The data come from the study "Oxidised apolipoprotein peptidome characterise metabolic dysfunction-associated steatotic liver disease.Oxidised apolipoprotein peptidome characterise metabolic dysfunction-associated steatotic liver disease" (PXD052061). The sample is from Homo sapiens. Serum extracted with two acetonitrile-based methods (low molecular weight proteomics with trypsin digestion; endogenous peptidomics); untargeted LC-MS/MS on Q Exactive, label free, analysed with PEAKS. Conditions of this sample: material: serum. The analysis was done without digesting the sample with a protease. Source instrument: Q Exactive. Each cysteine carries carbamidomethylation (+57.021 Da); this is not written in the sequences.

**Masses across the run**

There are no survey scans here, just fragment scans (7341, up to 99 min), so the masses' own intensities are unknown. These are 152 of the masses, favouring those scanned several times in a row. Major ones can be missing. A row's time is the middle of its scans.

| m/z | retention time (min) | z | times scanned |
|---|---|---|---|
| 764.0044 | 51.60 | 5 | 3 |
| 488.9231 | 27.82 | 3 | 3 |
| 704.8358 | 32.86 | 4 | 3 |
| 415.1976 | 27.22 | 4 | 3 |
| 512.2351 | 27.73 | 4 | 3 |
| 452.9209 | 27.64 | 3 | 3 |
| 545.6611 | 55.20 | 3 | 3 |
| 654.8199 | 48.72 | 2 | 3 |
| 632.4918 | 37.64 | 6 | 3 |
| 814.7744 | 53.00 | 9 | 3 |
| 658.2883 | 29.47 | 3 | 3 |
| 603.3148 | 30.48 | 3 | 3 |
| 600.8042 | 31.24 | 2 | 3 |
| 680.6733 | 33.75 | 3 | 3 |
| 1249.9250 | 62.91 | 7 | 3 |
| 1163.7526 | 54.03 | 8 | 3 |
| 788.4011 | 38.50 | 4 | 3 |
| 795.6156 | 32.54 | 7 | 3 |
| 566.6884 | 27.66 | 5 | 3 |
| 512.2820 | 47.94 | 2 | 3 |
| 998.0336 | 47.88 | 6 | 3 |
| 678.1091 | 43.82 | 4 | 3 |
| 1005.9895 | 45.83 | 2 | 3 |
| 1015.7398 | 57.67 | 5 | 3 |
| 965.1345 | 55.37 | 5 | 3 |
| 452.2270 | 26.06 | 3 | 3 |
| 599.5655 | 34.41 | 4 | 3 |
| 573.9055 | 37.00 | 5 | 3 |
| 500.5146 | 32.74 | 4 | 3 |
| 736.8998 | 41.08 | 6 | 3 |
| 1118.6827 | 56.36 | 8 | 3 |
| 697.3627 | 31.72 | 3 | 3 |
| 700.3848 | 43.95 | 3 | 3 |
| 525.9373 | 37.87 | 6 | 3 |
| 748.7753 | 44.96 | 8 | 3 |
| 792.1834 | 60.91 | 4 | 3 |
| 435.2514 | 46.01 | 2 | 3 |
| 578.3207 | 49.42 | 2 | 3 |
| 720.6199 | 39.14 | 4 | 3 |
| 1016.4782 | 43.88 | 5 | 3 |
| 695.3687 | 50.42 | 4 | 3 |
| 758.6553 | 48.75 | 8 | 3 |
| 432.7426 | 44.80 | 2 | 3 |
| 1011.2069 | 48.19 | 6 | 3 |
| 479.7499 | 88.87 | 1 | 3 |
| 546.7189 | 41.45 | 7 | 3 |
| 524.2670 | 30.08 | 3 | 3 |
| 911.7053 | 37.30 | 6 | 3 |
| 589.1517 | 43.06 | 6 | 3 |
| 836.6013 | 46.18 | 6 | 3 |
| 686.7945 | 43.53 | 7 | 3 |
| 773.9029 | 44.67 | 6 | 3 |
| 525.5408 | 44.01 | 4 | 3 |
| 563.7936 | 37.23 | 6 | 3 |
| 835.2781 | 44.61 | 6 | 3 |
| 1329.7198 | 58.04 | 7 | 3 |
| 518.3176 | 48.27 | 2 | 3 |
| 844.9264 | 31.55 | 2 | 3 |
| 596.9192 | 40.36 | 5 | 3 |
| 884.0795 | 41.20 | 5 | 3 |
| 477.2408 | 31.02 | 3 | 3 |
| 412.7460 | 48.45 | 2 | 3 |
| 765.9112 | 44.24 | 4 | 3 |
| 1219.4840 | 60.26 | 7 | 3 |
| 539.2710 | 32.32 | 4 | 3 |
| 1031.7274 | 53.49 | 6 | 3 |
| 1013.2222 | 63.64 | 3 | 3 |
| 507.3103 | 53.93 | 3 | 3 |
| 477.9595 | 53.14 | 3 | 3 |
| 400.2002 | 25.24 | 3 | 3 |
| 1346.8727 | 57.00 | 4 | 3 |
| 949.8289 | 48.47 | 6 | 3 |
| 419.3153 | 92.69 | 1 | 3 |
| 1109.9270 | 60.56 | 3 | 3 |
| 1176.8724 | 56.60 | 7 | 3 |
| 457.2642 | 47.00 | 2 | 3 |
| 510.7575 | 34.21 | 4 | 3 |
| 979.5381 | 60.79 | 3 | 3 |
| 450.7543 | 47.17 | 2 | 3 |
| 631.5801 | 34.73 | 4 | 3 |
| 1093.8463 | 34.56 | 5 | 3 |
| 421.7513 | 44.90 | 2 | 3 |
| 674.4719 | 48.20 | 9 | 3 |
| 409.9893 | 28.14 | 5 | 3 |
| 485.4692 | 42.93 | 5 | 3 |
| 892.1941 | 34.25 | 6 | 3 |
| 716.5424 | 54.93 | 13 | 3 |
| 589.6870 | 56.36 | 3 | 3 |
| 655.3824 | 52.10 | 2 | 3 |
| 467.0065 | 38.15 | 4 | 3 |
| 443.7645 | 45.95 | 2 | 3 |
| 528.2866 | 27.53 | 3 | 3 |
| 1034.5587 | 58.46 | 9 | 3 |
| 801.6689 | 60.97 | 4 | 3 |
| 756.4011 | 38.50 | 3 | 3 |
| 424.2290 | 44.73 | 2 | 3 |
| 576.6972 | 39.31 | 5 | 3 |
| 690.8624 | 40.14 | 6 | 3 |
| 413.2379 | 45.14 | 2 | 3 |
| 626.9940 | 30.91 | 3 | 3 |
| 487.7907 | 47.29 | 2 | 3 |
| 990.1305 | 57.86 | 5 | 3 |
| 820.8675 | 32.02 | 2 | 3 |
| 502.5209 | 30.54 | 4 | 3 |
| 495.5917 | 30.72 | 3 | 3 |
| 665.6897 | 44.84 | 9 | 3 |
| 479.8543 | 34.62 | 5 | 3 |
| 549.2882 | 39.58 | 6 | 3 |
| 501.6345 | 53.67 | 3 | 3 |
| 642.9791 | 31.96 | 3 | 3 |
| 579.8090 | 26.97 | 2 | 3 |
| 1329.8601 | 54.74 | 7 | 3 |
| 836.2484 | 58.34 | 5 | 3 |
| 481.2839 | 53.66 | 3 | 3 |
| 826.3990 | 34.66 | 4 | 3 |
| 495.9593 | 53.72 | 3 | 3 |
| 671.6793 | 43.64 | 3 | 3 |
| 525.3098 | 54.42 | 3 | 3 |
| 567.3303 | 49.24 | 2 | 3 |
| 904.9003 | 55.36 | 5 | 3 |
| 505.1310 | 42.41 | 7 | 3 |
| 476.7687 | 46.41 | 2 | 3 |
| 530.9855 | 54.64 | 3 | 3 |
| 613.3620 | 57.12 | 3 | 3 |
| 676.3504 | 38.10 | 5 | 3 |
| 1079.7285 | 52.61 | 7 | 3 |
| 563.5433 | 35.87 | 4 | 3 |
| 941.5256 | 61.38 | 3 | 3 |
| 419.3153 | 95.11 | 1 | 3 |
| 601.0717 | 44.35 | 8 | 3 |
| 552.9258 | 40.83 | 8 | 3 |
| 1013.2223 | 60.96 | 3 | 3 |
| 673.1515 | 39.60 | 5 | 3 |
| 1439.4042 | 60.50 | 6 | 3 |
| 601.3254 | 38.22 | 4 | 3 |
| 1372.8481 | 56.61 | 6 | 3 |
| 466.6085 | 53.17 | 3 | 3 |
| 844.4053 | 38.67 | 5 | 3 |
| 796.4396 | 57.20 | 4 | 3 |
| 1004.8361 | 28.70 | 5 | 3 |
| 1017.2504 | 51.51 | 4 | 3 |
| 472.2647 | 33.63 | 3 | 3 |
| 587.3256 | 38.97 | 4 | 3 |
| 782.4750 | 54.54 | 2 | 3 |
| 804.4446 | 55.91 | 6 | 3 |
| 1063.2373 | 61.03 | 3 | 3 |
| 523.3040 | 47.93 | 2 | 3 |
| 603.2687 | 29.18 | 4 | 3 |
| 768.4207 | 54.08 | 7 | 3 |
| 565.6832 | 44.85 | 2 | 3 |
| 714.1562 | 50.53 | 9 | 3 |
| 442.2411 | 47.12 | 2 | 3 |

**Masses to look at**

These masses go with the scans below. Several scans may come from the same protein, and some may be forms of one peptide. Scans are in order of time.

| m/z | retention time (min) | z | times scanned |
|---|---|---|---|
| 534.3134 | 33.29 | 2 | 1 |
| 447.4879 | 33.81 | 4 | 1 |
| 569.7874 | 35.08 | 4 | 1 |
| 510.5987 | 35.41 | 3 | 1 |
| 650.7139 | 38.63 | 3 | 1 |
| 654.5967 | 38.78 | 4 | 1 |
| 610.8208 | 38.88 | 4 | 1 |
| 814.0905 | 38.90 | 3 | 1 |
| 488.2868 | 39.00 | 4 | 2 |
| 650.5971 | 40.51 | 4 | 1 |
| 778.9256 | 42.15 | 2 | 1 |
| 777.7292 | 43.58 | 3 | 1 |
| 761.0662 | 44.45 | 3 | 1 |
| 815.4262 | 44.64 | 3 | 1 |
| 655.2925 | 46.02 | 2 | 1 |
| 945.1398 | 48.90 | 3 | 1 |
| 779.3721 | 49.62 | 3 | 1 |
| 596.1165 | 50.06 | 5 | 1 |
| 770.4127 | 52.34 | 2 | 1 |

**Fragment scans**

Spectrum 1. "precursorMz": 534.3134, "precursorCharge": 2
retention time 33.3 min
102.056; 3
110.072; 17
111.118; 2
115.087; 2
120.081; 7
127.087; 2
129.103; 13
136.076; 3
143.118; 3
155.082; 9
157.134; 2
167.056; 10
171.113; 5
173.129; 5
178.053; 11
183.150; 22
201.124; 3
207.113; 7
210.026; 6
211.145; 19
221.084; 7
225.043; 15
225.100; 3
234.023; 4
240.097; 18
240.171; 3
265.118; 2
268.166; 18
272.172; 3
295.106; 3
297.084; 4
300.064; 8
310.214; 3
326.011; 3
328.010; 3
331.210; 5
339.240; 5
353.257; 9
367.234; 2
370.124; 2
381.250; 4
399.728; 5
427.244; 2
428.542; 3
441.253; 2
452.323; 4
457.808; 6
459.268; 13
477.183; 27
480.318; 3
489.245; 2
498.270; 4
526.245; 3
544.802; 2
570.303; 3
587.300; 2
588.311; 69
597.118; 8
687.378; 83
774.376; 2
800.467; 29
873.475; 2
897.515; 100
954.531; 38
Matched peaks: y3 331.210, y4 459.268, y5 588.311, y6 687.378, y7 800.467, y8 897.515, y9 954.531, b2 171.113, b3 268.166, b4 381.250, b5 480.318, y5-H2O 570.303, a2 143.118, a3 240.171, a4 353.257, a5 452.323, internal GP-CO 127.087, internal GP 155.082, internal PL-CO 183.150, internal PL 211.145, internal PLV 310.214, internal GPLV 367.234, imm E 102.056
Proposed peptide: LGPLVEQGRV
Confidence: 0.98
Source protein: Apolipoprotein E (APOE, P02649)

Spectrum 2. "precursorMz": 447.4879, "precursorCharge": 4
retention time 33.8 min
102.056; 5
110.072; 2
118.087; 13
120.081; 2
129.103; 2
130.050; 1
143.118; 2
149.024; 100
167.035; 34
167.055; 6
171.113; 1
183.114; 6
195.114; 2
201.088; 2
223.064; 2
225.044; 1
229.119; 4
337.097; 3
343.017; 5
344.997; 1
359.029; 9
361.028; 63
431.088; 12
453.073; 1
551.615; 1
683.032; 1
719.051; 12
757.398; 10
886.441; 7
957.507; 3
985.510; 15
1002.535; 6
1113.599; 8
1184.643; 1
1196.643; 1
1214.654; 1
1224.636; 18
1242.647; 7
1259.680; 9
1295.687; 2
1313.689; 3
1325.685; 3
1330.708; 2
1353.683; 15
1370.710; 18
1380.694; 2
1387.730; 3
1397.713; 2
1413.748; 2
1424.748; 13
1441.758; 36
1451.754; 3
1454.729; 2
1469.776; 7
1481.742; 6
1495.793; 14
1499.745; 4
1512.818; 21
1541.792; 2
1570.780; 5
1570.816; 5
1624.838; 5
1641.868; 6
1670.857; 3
Matched peaks: y1 118.087, b6 757.398, b7 886.441, b8 985.510, b9 1113.599, b10 1242.647, b11 1370.710, b12 1469.776, y2-H2O 229.119, b10-H2O 1224.636, b11-NH3 1353.683, b12-H2O 1451.754, a10 1214.654, imm E 102.056
Proposed peptide: TRDRLDEVKEQVAEV
Confidence: 0.99
Source protein: Apolipoprotein E (APOE, P02649)

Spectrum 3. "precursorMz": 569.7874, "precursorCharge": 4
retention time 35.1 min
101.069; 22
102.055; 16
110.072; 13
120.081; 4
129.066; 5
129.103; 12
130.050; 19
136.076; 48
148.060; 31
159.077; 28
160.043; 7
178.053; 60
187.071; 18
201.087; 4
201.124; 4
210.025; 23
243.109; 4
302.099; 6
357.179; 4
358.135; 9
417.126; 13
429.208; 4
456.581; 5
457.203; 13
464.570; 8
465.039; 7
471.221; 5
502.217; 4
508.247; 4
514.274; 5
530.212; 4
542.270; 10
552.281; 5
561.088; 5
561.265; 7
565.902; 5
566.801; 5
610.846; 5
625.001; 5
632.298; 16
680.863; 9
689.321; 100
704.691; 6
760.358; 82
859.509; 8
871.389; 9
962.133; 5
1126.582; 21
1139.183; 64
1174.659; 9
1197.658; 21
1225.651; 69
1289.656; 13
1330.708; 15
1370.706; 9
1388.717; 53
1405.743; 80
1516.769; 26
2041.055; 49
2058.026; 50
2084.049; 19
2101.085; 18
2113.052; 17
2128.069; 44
Matched peaks: y1 148.060, y5 561.265, y6 632.298, y7 689.321, y8 760.358, b2 187.071, b3 302.099, b4 417.126, b5 530.212, b10 1126.582, b11 1225.651, b12 1388.717, b13 1516.769, b19 2058.026, y1-H2O 130.050, y2-H2O 201.087, y9-NH3 871.389, b12-H2O 1370.706, a2 159.077, a5 502.217, a11 1197.658, internal AG 129.066, internal DLQ 357.179, imm E 102.055, imm Y 136.076
Proposed peptide: DADDLQKRLAVYQAGAREGAE
Confidence: 0.99
Source protein: Apolipoprotein E (APOE, P02649)

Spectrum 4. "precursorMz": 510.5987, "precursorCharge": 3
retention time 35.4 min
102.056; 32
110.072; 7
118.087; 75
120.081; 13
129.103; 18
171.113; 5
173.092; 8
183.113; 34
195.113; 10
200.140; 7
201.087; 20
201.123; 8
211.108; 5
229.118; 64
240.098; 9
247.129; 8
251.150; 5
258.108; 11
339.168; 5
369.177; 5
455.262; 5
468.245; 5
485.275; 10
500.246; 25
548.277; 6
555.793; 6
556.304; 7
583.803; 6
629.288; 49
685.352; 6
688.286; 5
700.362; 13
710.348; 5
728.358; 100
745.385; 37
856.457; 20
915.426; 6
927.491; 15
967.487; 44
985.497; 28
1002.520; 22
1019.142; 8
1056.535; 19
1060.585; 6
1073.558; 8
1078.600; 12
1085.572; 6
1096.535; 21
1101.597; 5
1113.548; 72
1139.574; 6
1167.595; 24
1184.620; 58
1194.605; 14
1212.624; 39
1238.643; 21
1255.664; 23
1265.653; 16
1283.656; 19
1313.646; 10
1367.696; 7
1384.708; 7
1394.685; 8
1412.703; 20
Against scan 2, this peptide measures about 257.15 Da lighter. Shared peaks include that scan's y1. Moved by the same mass: scan 2's b6 to 500.246 (b4 here), b7 to 629.288 (b5 here), b8 to 728.358 (b6 here), b9 to 856.457 (b7 here), b10 to 985.497 (b8 here).
Matched peaks: y1 118.087, y2 247.129, b4 500.246, b5 629.288, b6 728.358, b7 856.457, b8 985.497, b9 1113.548, b10 1212.624, b11 1283.656, b12 1412.703, y2-H2O 229.118, b6-H2O 710.348, b8-H2O 967.487, b9-NH3 1096.535, b9-H2O^2+ 548.277, b10-H2O 1194.605, b11-H2O 1265.653, b12-H2O 1394.685, a6 700.362, a11 1255.664, a12 1384.708, internal VA 171.113, internal AE-CO 173.092, internal AE 201.087, internal EQ-H2O 240.098, internal EQ 258.108, internal VKEQ 485.275, imm E 102.056
Proposed peptide: DRLDEVKEQVAEV
Confidence: 0.99
Source protein: Apolipoprotein E (APOE, P02649)

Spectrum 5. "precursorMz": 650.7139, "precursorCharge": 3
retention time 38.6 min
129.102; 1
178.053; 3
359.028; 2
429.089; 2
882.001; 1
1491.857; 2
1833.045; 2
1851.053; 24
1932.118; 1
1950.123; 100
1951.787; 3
Matched peaks: b14 1491.857, b17 1833.045, y16-NH3^2+ 882.001, parent 1950.123
Proposed peptide: GLSAIRERLGPLVEQGRV
Confidence: 0.60
Source protein: Apolipoprotein E (APOE, P02649), if the peptide is right

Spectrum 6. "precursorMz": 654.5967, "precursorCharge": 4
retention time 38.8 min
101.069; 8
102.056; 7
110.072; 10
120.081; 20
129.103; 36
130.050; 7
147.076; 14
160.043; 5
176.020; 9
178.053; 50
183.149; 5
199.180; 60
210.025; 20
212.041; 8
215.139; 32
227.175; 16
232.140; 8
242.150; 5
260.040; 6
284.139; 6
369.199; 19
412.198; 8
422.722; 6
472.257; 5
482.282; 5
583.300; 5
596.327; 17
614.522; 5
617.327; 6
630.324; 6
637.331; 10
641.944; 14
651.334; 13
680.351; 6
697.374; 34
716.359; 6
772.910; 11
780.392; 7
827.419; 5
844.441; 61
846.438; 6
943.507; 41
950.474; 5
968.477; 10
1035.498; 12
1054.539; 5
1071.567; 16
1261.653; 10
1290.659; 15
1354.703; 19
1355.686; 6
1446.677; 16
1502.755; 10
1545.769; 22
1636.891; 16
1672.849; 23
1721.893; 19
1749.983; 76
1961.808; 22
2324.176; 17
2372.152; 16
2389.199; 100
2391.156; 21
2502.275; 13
Matched peaks: y2 232.140, y3 369.199, y4 482.282, y5 596.327, y6 697.374, y7 844.441, y7^2+ 422.722, y8 943.507, y8^2+ 472.257, y9 1071.567, y11 1354.703, y18^3+ 716.359, y21 2389.199, y22 2502.275, b2 227.175, b12 1261.653, b14^2+ 772.910, b15 1672.849, y6-NH3 680.351, y7-NH3 827.419, y9-NH3 1054.539, y21-NH3 2372.152, a2 199.180, internal PW 284.139, internal PWQ 412.198, imm Q 101.069, imm H 110.072, imm F 120.081
Proposed peptide: IIGGQKAKM[+15.9949]GNFPWQVFTNIHGR
Confidence: 0.99
Source protein: Complement C1r subcomponent (C1R, P00736)

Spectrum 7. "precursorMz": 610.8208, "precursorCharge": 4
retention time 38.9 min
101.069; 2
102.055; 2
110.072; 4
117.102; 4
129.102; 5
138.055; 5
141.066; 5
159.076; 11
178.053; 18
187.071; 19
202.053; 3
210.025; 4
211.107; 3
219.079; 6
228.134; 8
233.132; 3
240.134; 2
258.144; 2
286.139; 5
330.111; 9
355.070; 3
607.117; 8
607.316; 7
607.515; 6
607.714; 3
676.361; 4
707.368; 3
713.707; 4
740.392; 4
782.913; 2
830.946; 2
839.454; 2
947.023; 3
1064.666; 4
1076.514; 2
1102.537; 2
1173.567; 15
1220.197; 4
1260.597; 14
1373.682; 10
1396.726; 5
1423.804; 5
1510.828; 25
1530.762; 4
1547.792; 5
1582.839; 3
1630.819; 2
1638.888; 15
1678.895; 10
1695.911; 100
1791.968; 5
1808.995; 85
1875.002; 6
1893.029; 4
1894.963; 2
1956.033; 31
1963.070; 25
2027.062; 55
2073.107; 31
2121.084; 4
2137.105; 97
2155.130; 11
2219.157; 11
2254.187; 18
Matched peaks: y9 1064.666, y12 1423.804, y13 1510.828, y14 1638.888, y15 1695.911, y16 1808.995, y17 1956.033, y18 2027.062, y18^3+ 676.361, y19 2155.130, y20 2254.187, b2 187.071, b3 286.139, y15-NH3 1678.895, y15-H2O^2+ 839.454, y16-NH3 1791.968, y18-CH4SO 1963.070, y19-H2O 2137.105, a2 159.076, a3 258.144, internal AM[+15.9949] 219.079, internal VQ 228.134, imm E 102.055, imm H 110.072
Proposed peptide: GEVQAM[+15.9949]LGQSTEELRVRLASHL
Confidence: 0.90
Source protein: Apolipoprotein E (APOE, P02649)

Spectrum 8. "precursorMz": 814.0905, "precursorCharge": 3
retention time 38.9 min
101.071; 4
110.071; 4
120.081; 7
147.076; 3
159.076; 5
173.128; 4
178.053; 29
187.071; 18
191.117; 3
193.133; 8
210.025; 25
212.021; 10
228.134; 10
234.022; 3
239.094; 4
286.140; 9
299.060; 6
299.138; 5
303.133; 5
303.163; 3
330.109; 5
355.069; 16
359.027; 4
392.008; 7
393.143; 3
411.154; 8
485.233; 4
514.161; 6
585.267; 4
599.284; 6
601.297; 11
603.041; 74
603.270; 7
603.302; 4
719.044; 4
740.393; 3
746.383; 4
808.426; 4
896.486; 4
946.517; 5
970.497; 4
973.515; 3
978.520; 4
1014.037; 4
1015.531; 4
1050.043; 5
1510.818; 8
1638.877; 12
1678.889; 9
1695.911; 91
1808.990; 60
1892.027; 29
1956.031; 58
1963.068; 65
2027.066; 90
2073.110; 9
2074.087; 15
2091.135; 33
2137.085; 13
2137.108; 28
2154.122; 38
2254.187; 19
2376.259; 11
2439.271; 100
Same neutral mass as scan 7, in a different charge state and at about the same time. Shared peaks include scan 7's b3, y13, y14, y15, y16, y17, y18 and y20.
Matched peaks: y13 1510.818, y14 1638.877, y15 1695.911, y16 1808.990, y17 1956.031, y17^2+ 978.520, y18 2027.066, y18^2+ 1014.037, y19^3+ 719.044, y20 2254.187, b2 187.071, b3 286.140, b5 485.233, y15-NH3 1678.889, y16-NH3^2+ 896.486, y17-CH4SO 1892.027, y17-CH4SO^2+ 946.517, y18-CH4SO 1963.068, y19-CH4SO 2091.135, y19-H2O 2137.108, a2 159.076, internal VQ 228.134, imm Q 101.071, imm H 110.071
Proposed peptide: GEVQAM[+15.9949]LGQSTEELRVRLASHL
Confidence: 0.90
Source protein: Apolipoprotein E (APOE, P02649)

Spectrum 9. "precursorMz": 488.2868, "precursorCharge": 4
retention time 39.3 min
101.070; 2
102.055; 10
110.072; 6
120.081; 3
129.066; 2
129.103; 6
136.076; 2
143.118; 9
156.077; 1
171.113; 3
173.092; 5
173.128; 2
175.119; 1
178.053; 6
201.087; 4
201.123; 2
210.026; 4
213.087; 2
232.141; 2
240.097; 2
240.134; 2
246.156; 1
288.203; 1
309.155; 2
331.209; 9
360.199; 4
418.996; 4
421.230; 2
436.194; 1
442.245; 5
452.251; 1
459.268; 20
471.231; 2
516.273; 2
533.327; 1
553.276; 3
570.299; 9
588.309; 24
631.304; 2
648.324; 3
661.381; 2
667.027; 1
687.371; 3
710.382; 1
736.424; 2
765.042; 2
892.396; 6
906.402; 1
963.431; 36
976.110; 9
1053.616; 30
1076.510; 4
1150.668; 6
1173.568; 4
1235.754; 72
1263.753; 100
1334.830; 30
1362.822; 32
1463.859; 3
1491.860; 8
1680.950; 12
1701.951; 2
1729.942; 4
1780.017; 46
Compared with scan 1, this peptide measures about 882.51 Da heavier. Shared peaks include that scan's y3, y4, y5 and y6. Shifted by that mass: that scan's b2 to 1053.616 (b10 here), b3 to 1150.668 (b11 here), b4 to 1263.753 (b12 here), b5 to 1362.822 (b13 here), y8 to 1780.017 (y16 here).
Matched peaks: y3 331.209, y4 459.268, y5 588.309, y6 687.371, y16 1780.017, b2 171.113, b10 1053.616, b11 1150.668, b12 1263.753, b13 1362.822, b14 1491.860, y4-NH3 442.245, y5-H2O 570.299, b3-H2O 240.134, b7-NH3 710.382, a2 143.118, a12 1235.754, a13 1334.830, a14 1463.859, internal LS-CO 173.128, internal LS 201.123, internal EQGR 471.231, imm Q 101.070, imm E 102.055
Proposed peptide: GLSAIRERLGPLVEQGRV
Confidence: 0.90
Source protein: Apolipoprotein E (APOE, P02649)

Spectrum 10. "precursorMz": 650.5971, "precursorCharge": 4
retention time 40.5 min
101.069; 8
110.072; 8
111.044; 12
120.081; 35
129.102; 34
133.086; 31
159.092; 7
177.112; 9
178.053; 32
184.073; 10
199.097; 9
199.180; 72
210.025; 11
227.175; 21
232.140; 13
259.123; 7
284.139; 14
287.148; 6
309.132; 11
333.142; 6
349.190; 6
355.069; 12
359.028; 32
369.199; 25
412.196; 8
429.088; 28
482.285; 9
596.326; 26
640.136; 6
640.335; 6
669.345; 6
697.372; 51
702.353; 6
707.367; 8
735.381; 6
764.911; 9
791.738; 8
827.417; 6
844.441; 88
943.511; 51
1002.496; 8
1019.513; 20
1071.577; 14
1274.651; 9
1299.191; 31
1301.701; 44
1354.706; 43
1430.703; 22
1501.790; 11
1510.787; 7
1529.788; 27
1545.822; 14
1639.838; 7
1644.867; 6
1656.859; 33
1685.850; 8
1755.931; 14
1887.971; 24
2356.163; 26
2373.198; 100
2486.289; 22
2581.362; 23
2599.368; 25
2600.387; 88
Compared with scan 6, this peptide measures about 16.00 Da lighter. Shared peaks include scan 6's y3, y4, y5, y6, y7, y8, y9 and y11. Shifted by that mass, divided by the ion's charge: scan 6's b14^2+ to 764.911, b15 to 1656.859, y21 to 2373.198, y22 to 2486.289.
Matched peaks: y2 232.140, y3 369.199, y4 482.285, y5 596.326, y6 697.372, y6^2+ 349.190, y7 844.441, y8 943.511, y9 1071.577, y11 1354.706, y21 2373.198, y21^3+ 791.738, y22 2486.289, b2 227.175, b14^2+ 764.911, b15 1656.859, b16 1755.931, y7-NH3 827.417, y11-NH3^2+ 669.345, y21-NH3 2356.163, b14-H2O 1510.787, b15-NH3 1639.838, a2 199.180, parent 2599.368, internal PW 284.139, internal PWQ 412.196, imm H 110.072, imm F 120.081, imm W 159.092
Proposed peptide: IIGGQKAKMGNFPWQVFTNIHGR
Confidence: 0.99
Source protein: Complement C1r subcomponent (C1R, P00736)

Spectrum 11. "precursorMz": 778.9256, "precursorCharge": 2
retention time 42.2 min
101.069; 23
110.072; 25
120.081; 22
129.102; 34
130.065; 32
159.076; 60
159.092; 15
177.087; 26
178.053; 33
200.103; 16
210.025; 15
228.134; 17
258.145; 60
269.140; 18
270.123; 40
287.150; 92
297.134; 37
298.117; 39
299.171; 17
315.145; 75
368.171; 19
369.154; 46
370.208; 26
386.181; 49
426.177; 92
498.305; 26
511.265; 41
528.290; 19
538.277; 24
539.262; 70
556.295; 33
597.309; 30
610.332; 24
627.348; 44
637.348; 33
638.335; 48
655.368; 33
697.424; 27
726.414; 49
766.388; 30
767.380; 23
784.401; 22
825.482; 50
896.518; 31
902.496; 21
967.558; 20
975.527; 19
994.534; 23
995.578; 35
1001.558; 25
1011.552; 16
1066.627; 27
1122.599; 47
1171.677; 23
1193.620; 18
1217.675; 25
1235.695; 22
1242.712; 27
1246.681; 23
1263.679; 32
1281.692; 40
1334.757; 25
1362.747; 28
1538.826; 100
Matched peaks: y2 177.087, y9 902.496, y10 1001.558, y12 1171.677, y13 1242.712, b2 315.145, b3 386.181, b5 556.295, b6 655.368, b7 784.401, b9 1011.552, b12 1281.692, y2-H2O 159.076, y3-H2O 258.145, y7-H2O 627.348, b2-H2O 297.134, b2-NH3 298.117, b3-H2O 368.171, b3-NH3 369.154, b4-NH3 426.177, b5-H2O 538.277, b5-NH3 539.262, b6-H2O 637.348, b6-NH3 638.335, b7-H2O 766.388, b7-NH3 767.380, b9-NH3 994.534, b10-NH3 1122.599, b11-NH3 1193.620, b11-NH3^2+ 597.309, b12-H2O 1263.679, b13-H2O 1362.747, a2 287.150, a5 528.290, internal QA 200.103, internal VQ 228.134, internal VQA 299.171, internal VQAA 370.208, imm W 159.092
Proposed peptide: QWAGLVEKVQAAVGT
Confidence: 0.99
Source protein: Apolipoprotein E (APOE, P02649)

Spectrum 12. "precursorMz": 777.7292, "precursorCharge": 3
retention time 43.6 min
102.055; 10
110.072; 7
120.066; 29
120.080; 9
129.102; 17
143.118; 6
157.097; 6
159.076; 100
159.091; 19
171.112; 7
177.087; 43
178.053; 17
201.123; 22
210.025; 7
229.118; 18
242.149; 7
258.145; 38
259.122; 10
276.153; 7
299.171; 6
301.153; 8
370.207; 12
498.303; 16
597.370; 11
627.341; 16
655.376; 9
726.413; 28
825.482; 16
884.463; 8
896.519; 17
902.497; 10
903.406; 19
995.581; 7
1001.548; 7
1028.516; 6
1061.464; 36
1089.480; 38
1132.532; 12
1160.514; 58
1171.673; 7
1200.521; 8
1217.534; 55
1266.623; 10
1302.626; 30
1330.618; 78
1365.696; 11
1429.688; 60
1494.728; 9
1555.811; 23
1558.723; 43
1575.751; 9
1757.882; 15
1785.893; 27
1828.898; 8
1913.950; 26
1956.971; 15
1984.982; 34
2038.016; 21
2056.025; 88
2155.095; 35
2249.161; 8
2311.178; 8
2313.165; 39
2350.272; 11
Against scan 11, this peptide measures about 774.33 Da heavier. Recurring here: that scan's y2, y9 and y12. Moved by the same mass: scan 11's b2 to 1089.480 (b8 here), b3 to 1160.514 (b9 here), b5 to 1330.618 (b11 here), b6 to 1429.688 (b12 here), b7 to 1558.723 (b13 here).
Matched peaks: y1 120.066, y2 177.087, y3 276.153, y9 902.497, y12 1171.673, b2 229.118, b7 903.406, b8 1089.480, b9 1160.514, b10 1217.534, b11 1330.618, b12 1429.688, b13 1558.723, b15 1785.893, b16 1913.950, b17 1984.982, b18 2056.025, b18^2+ 1028.516, b19 2155.095, y1-H2O 102.055, y2-H2O 159.076, y3-H2O 258.145, y7-H2O 627.341, b11-CH4SO 1266.623, b12-CH4SO 1365.696, b13-CH4SO 1494.728, b18-H2O 2038.016, a2 201.123, a11 1302.626, internal VG-CO 129.102, internal GL-CO 143.118, internal VG 157.097, internal GL 171.112, internal AGL 242.149, internal VQA 299.171, internal VQAA 370.207, imm W 159.091
Proposed peptide: VEDM[+15.9949]QRQWAGLVEKVQAAVGT
Confidence: 0.99
Source protein: Apolipoprotein E (APOE, P02649)

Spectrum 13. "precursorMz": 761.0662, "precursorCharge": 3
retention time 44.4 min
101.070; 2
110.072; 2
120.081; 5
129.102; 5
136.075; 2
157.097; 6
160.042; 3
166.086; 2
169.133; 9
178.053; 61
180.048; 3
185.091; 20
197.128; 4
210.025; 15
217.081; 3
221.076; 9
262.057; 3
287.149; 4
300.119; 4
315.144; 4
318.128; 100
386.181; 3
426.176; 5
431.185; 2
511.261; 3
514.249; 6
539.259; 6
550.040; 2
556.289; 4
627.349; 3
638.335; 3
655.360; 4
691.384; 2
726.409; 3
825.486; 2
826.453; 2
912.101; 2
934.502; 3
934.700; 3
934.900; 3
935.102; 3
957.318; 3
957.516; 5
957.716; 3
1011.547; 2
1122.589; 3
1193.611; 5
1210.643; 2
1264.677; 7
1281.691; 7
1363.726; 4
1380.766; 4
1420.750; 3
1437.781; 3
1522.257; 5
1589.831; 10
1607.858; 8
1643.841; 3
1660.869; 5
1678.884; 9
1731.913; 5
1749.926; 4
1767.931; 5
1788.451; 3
Against scan 11, the neutral mass is about 724.34 Da heavier. Recurring here: that scan's b2, b3, b5, b6 and b12.
Matched peaks: y2 221.076, y3 318.128, y5 514.249, b2 315.144, b3 386.181, b5 556.289, b6 655.360, b12 1281.691, b13 1380.766, b14 1437.781, b18 1767.931, y3-H2O 300.119, b4-NH3 426.176, b5-NH3 539.259, b10-NH3 1122.589, b13-NH3 1363.726, b14-NH3 1420.750, b16-H2O 1607.858, b17-H2O 1678.884, b18-H2O 1749.926, a1 101.070, a2 287.149, internal VG-CO 129.102, internal VG 157.097, internal PV-CO 169.133, internal PS 185.091, internal PV 197.128
Proposed peptide: QWAGLVEKVQAAVGTSAAPVPSD
Confidence: 0.99
Source protein: Apolipoprotein E (APOE, P02649)

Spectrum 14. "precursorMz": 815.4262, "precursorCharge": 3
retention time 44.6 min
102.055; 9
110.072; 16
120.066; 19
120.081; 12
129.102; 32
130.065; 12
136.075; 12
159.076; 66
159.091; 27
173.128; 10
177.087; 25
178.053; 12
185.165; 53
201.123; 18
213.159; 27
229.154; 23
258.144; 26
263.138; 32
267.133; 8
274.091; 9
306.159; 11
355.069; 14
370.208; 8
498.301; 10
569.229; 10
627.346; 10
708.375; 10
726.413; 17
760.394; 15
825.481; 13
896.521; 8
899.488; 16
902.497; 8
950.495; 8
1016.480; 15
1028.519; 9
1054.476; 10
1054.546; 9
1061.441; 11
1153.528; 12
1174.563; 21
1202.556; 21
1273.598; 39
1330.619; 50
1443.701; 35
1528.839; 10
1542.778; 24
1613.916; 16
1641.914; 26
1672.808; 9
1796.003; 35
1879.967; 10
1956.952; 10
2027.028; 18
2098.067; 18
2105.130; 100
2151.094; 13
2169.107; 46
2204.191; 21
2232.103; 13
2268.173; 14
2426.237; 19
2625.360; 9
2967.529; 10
Compared with scan 12, this peptide measures about 113.09 Da heavier. Recurring here: scan 12's y1, y2 and y9. Shifted by that mass: that scan's b7 to 1016.480 (b8 here), b8 to 1202.556 (b9 here), b9 to 1273.598 (b10 here), b10 to 1330.619 (b11 here), b11 to 1443.701 (b12 here).
Matched peaks: y1 120.066, y2 177.087, y9 902.497, y20 2232.103, b2 213.159, b8 1016.480, b9 1202.556, b10 1273.598, b11 1330.619, b12 1443.701, b13 1542.778, b17 2027.028, b18 2098.067, b19 2169.107, b20 2268.173, y1-H2O 102.055, y2-H2O 159.076, y3-H2O 258.144, y7-H2O 627.346, b19-H2O 2151.094, b20-CH4SO 2204.191, a2 185.165, a9 1174.563, internal VQAA 370.208, imm W 159.091
Proposed peptide: LVEDM[+15.9949]QRQWAGLVEKVQAAVGT
Confidence: 0.99
Source protein: Apolipoprotein E (APOE, P02649)

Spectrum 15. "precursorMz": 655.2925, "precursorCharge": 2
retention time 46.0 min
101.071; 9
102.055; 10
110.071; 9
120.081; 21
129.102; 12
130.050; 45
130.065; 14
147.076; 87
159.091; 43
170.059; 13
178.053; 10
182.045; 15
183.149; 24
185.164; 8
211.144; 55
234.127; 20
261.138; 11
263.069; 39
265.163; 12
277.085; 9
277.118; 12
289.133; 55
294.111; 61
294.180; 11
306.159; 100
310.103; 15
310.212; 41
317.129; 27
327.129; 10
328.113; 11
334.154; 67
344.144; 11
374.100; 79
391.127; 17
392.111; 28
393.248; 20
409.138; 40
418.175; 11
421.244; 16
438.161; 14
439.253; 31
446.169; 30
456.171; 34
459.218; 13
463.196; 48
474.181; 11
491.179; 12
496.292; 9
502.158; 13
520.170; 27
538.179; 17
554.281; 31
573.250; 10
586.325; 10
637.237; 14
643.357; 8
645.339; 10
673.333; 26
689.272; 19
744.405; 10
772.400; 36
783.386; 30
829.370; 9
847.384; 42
Matched peaks: y1 147.076, y2 294.111, y3 409.138, y4 538.179, y7 847.384, b2 334.154, b3 463.196, b5 673.333, b6 772.400, y1-NH3 130.050, y2-NH3 277.085, y3-H2O 391.127, y3-NH3 392.111, y4-CH4SO 474.181, y4-H2O 520.170, y5-CH4SO 573.250, y7-CH4SO 783.386, y7-H2O 829.370, a2 306.159, a5 645.339, a6 744.405, internal PL-CO 183.149, internal PL 211.144, internal DM[+15.9949] 263.069, internal FE 277.118, internal PLV 310.212, internal VED 344.144, internal EPLV 439.253, internal VEDM[+15.9949] 491.179, internal PLVED 554.281, imm Q 101.071, imm E 102.055, imm F 120.081, imm W 159.091
Proposed peptide: WFEPLVEDM[+15.9949]Q
Confidence: 0.99
Source protein: Apolipoprotein E (APOE, P02649)

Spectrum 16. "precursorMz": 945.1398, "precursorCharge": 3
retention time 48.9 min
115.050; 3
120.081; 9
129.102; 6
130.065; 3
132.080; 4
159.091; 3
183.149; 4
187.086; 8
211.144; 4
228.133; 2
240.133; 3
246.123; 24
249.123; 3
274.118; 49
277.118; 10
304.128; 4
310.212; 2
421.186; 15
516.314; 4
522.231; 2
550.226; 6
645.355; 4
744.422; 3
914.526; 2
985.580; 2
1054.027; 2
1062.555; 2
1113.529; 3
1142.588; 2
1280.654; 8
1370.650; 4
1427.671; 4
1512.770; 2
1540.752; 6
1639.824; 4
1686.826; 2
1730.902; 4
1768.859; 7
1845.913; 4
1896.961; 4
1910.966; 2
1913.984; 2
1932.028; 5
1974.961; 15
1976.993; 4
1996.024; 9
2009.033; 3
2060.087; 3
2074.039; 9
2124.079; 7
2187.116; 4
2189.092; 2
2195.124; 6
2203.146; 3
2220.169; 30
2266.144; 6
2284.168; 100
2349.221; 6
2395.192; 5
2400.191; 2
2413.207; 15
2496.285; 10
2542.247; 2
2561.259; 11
Matched peaks: y5 516.314, y6 645.355, y7 744.422, y9 914.526, y15 1730.902, y16 1845.913, y17 1974.961, y18 2074.039, y19 2187.116, y20 2284.168, y20^2+ 1142.588, y21 2413.207, y22^2+ 1280.654, b2 274.118, b3 421.186, b4 550.226, y17-CH4SO 1910.966, y20-CH4SO 2220.169, y20-H2O 2266.144, y21-CH4SO 2349.221, y21-H2O 2395.192, y22-CH4SO 2496.285, y22-H2O 2542.247, a2 246.123, a4 522.231, internal PL-CO 183.149, internal PL 211.144, internal VQ 228.133, internal FE-CO 249.123, internal FE 277.118, internal PLV 310.212, imm F 120.081, imm W 159.091
Proposed peptide: SWFEPLVEDM[+15.9949]QRQWAGLVEKVQAA
Confidence: 0.98
Source protein: Apolipoprotein E (APOE, P02649)

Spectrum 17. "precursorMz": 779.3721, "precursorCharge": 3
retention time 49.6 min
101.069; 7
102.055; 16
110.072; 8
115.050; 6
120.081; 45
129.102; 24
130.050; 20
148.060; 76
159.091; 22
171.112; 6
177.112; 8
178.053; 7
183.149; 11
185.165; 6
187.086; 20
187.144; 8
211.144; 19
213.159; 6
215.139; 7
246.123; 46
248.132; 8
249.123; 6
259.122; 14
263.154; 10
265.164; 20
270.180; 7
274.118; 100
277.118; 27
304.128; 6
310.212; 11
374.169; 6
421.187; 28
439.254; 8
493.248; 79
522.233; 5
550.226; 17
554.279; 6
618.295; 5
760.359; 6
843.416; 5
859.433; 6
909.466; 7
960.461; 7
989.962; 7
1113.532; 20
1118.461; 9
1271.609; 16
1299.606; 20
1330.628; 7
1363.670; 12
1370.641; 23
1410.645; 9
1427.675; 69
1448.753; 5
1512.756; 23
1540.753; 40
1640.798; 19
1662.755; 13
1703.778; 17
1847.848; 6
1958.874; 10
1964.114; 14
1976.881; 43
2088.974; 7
Relative to scan 16, this peptide measures about 497.30 Da lighter. Shared peaks include scan 16's b2, b3 and b4.
Matched peaks: y1 148.060, b2 274.118, b3 421.187, b4 550.226, b6 760.359, b7 859.433, b13 1662.755, b16 1976.881, y1-H2O 130.050, y11-H2O 1330.628, b16-H2O 1958.874, a2 246.123, a4 522.233, internal GLV 270.180, internal PLV 310.212, internal FEP 374.169, internal EPLV 439.254, internal PLVED 554.279, imm E 102.055, imm F 120.081, imm W 159.091
Proposed peptide: SWFEPLVEDM[+15.9949]QRQWAGLVE
Confidence: 0.90
Source protein: Apolipoprotein E (APOE, P02649)

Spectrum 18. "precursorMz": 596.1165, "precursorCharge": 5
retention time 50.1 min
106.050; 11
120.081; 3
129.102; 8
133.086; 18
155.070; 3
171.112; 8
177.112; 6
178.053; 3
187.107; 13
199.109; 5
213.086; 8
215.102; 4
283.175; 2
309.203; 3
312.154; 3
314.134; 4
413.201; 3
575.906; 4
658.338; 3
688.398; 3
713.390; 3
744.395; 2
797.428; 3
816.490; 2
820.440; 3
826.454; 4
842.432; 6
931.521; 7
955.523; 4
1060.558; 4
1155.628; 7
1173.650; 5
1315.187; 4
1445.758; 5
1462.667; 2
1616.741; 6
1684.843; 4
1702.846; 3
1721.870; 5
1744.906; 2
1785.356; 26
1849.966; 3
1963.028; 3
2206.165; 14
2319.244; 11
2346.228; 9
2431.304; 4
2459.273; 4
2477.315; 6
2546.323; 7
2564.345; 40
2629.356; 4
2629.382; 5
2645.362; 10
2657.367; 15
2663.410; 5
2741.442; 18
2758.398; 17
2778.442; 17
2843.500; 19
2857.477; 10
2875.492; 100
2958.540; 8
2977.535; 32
Matched peaks: none
Proposed peptide: no reliable match

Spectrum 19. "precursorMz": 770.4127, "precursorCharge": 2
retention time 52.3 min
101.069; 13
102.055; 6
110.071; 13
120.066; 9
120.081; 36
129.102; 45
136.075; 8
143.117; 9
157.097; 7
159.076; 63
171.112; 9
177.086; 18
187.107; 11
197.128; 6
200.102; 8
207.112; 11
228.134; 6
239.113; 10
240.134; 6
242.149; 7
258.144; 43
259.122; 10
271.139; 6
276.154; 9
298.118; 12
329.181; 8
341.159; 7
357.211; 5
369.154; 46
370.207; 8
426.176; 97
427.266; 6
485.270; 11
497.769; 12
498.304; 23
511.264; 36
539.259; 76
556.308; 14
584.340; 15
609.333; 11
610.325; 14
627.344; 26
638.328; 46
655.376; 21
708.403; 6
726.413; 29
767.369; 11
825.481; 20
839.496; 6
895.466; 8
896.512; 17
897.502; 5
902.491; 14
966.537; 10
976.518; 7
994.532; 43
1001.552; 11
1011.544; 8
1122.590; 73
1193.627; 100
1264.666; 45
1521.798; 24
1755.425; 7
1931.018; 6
Against scan 11, this peptide measures about 17.03 Da lighter. The peaks in common include that scan's y2, y9 and y10. Shifted by that mass: that scan's b2 to 298.118, b3 to 369.154, b5 to 539.259, b6 to 638.328, b7 to 767.369.
Matched peaks: y1 120.066, y2 177.086, y3 276.154, y9 902.491, y10 1001.552, b2 298.118, b3 369.154, b4 426.176, b5 539.259, b6 638.328, b7 767.369, b8 895.466, b9 994.532, b9^2+ 497.769, b10 1122.590, b11 1193.627, b12 1264.666, y1-H2O 102.055, y2-H2O 159.076, y3-H2O 258.144, y4-H2O 329.181, y7-H2O 627.344, b9-H2O 976.518, a3 341.159, a5 511.264, a9 966.537, internal VG-CO 129.102, internal GL-CO 143.117, internal VG 157.097, internal GL 171.112, internal QA 200.102, internal VQ 228.134, internal AGL 242.149, internal QAA 271.139, internal VEK 357.211, internal VQAA 370.207, internal KVQA 427.266, internal EKVQ 485.270, imm Q 101.069
Proposed peptide: [-17.0265]-QWAGLVEKVQAAVGT
Confidence: 0.99
Source protein: Apolipoprotein E (APOE, P02649)

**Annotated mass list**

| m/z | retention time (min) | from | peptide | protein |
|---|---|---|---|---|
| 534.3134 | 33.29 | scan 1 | LGPLVEQGRV | APOE |
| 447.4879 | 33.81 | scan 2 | TRDRLDEVKEQVAEV | APOE |
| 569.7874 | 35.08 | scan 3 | DADDLQKRLAVYQAGAREGAE | APOE |
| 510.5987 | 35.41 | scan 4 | DRLDEVKEQVAEV | APOE |
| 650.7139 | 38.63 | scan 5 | GLSAIRERLGPLVEQGRV (uncertain) | APOE, if the peptide is right |
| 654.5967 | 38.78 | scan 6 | IIGGQKAKM[+15.9949]GNFPWQVFTNIHGR | C1R |
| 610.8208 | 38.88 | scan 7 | GEVQAM[+15.9949]LGQSTEELRVRLASHL | APOE |
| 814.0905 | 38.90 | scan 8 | GEVQAM[+15.9949]LGQSTEELRVRLASHL | APOE |
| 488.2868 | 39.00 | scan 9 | GLSAIRERLGPLVEQGRV | APOE |
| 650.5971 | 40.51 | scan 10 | IIGGQKAKMGNFPWQVFTNIHGR | C1R |
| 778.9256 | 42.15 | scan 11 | QWAGLVEKVQAAVGT | APOE |
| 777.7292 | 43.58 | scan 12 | VEDM[+15.9949]QRQWAGLVEKVQAAVGT | APOE |
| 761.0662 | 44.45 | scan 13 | QWAGLVEKVQAAVGTSAAPVPSD | APOE |
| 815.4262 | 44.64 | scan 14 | LVEDM[+15.9949]QRQWAGLVEKVQAAVGT | APOE |
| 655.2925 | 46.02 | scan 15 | WFEPLVEDM[+15.9949]Q | APOE |
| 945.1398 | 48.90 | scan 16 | SWFEPLVEDM[+15.9949]QRQWAGLVEKVQAA | APOE |
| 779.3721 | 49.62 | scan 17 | SWFEPLVEDM[+15.9949]QRQWAGLVE | APOE |
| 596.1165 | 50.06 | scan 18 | unassigned | - |
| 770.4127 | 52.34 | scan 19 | [-17.0265]-QWAGLVEKVQAAVGT | APOE |

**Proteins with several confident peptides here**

- Scans 1, 2, 3, 4, 7, 8, 9, 11, 12, 13, 14, 15, 16, 17 and 19: 13 peptides of Apolipoprotein E (APOE, P02649). These scans cover residues 138-159, 169-189, 191-208, 243-257 and 281-315 of its 317 residues. Scan 5 may belong here too.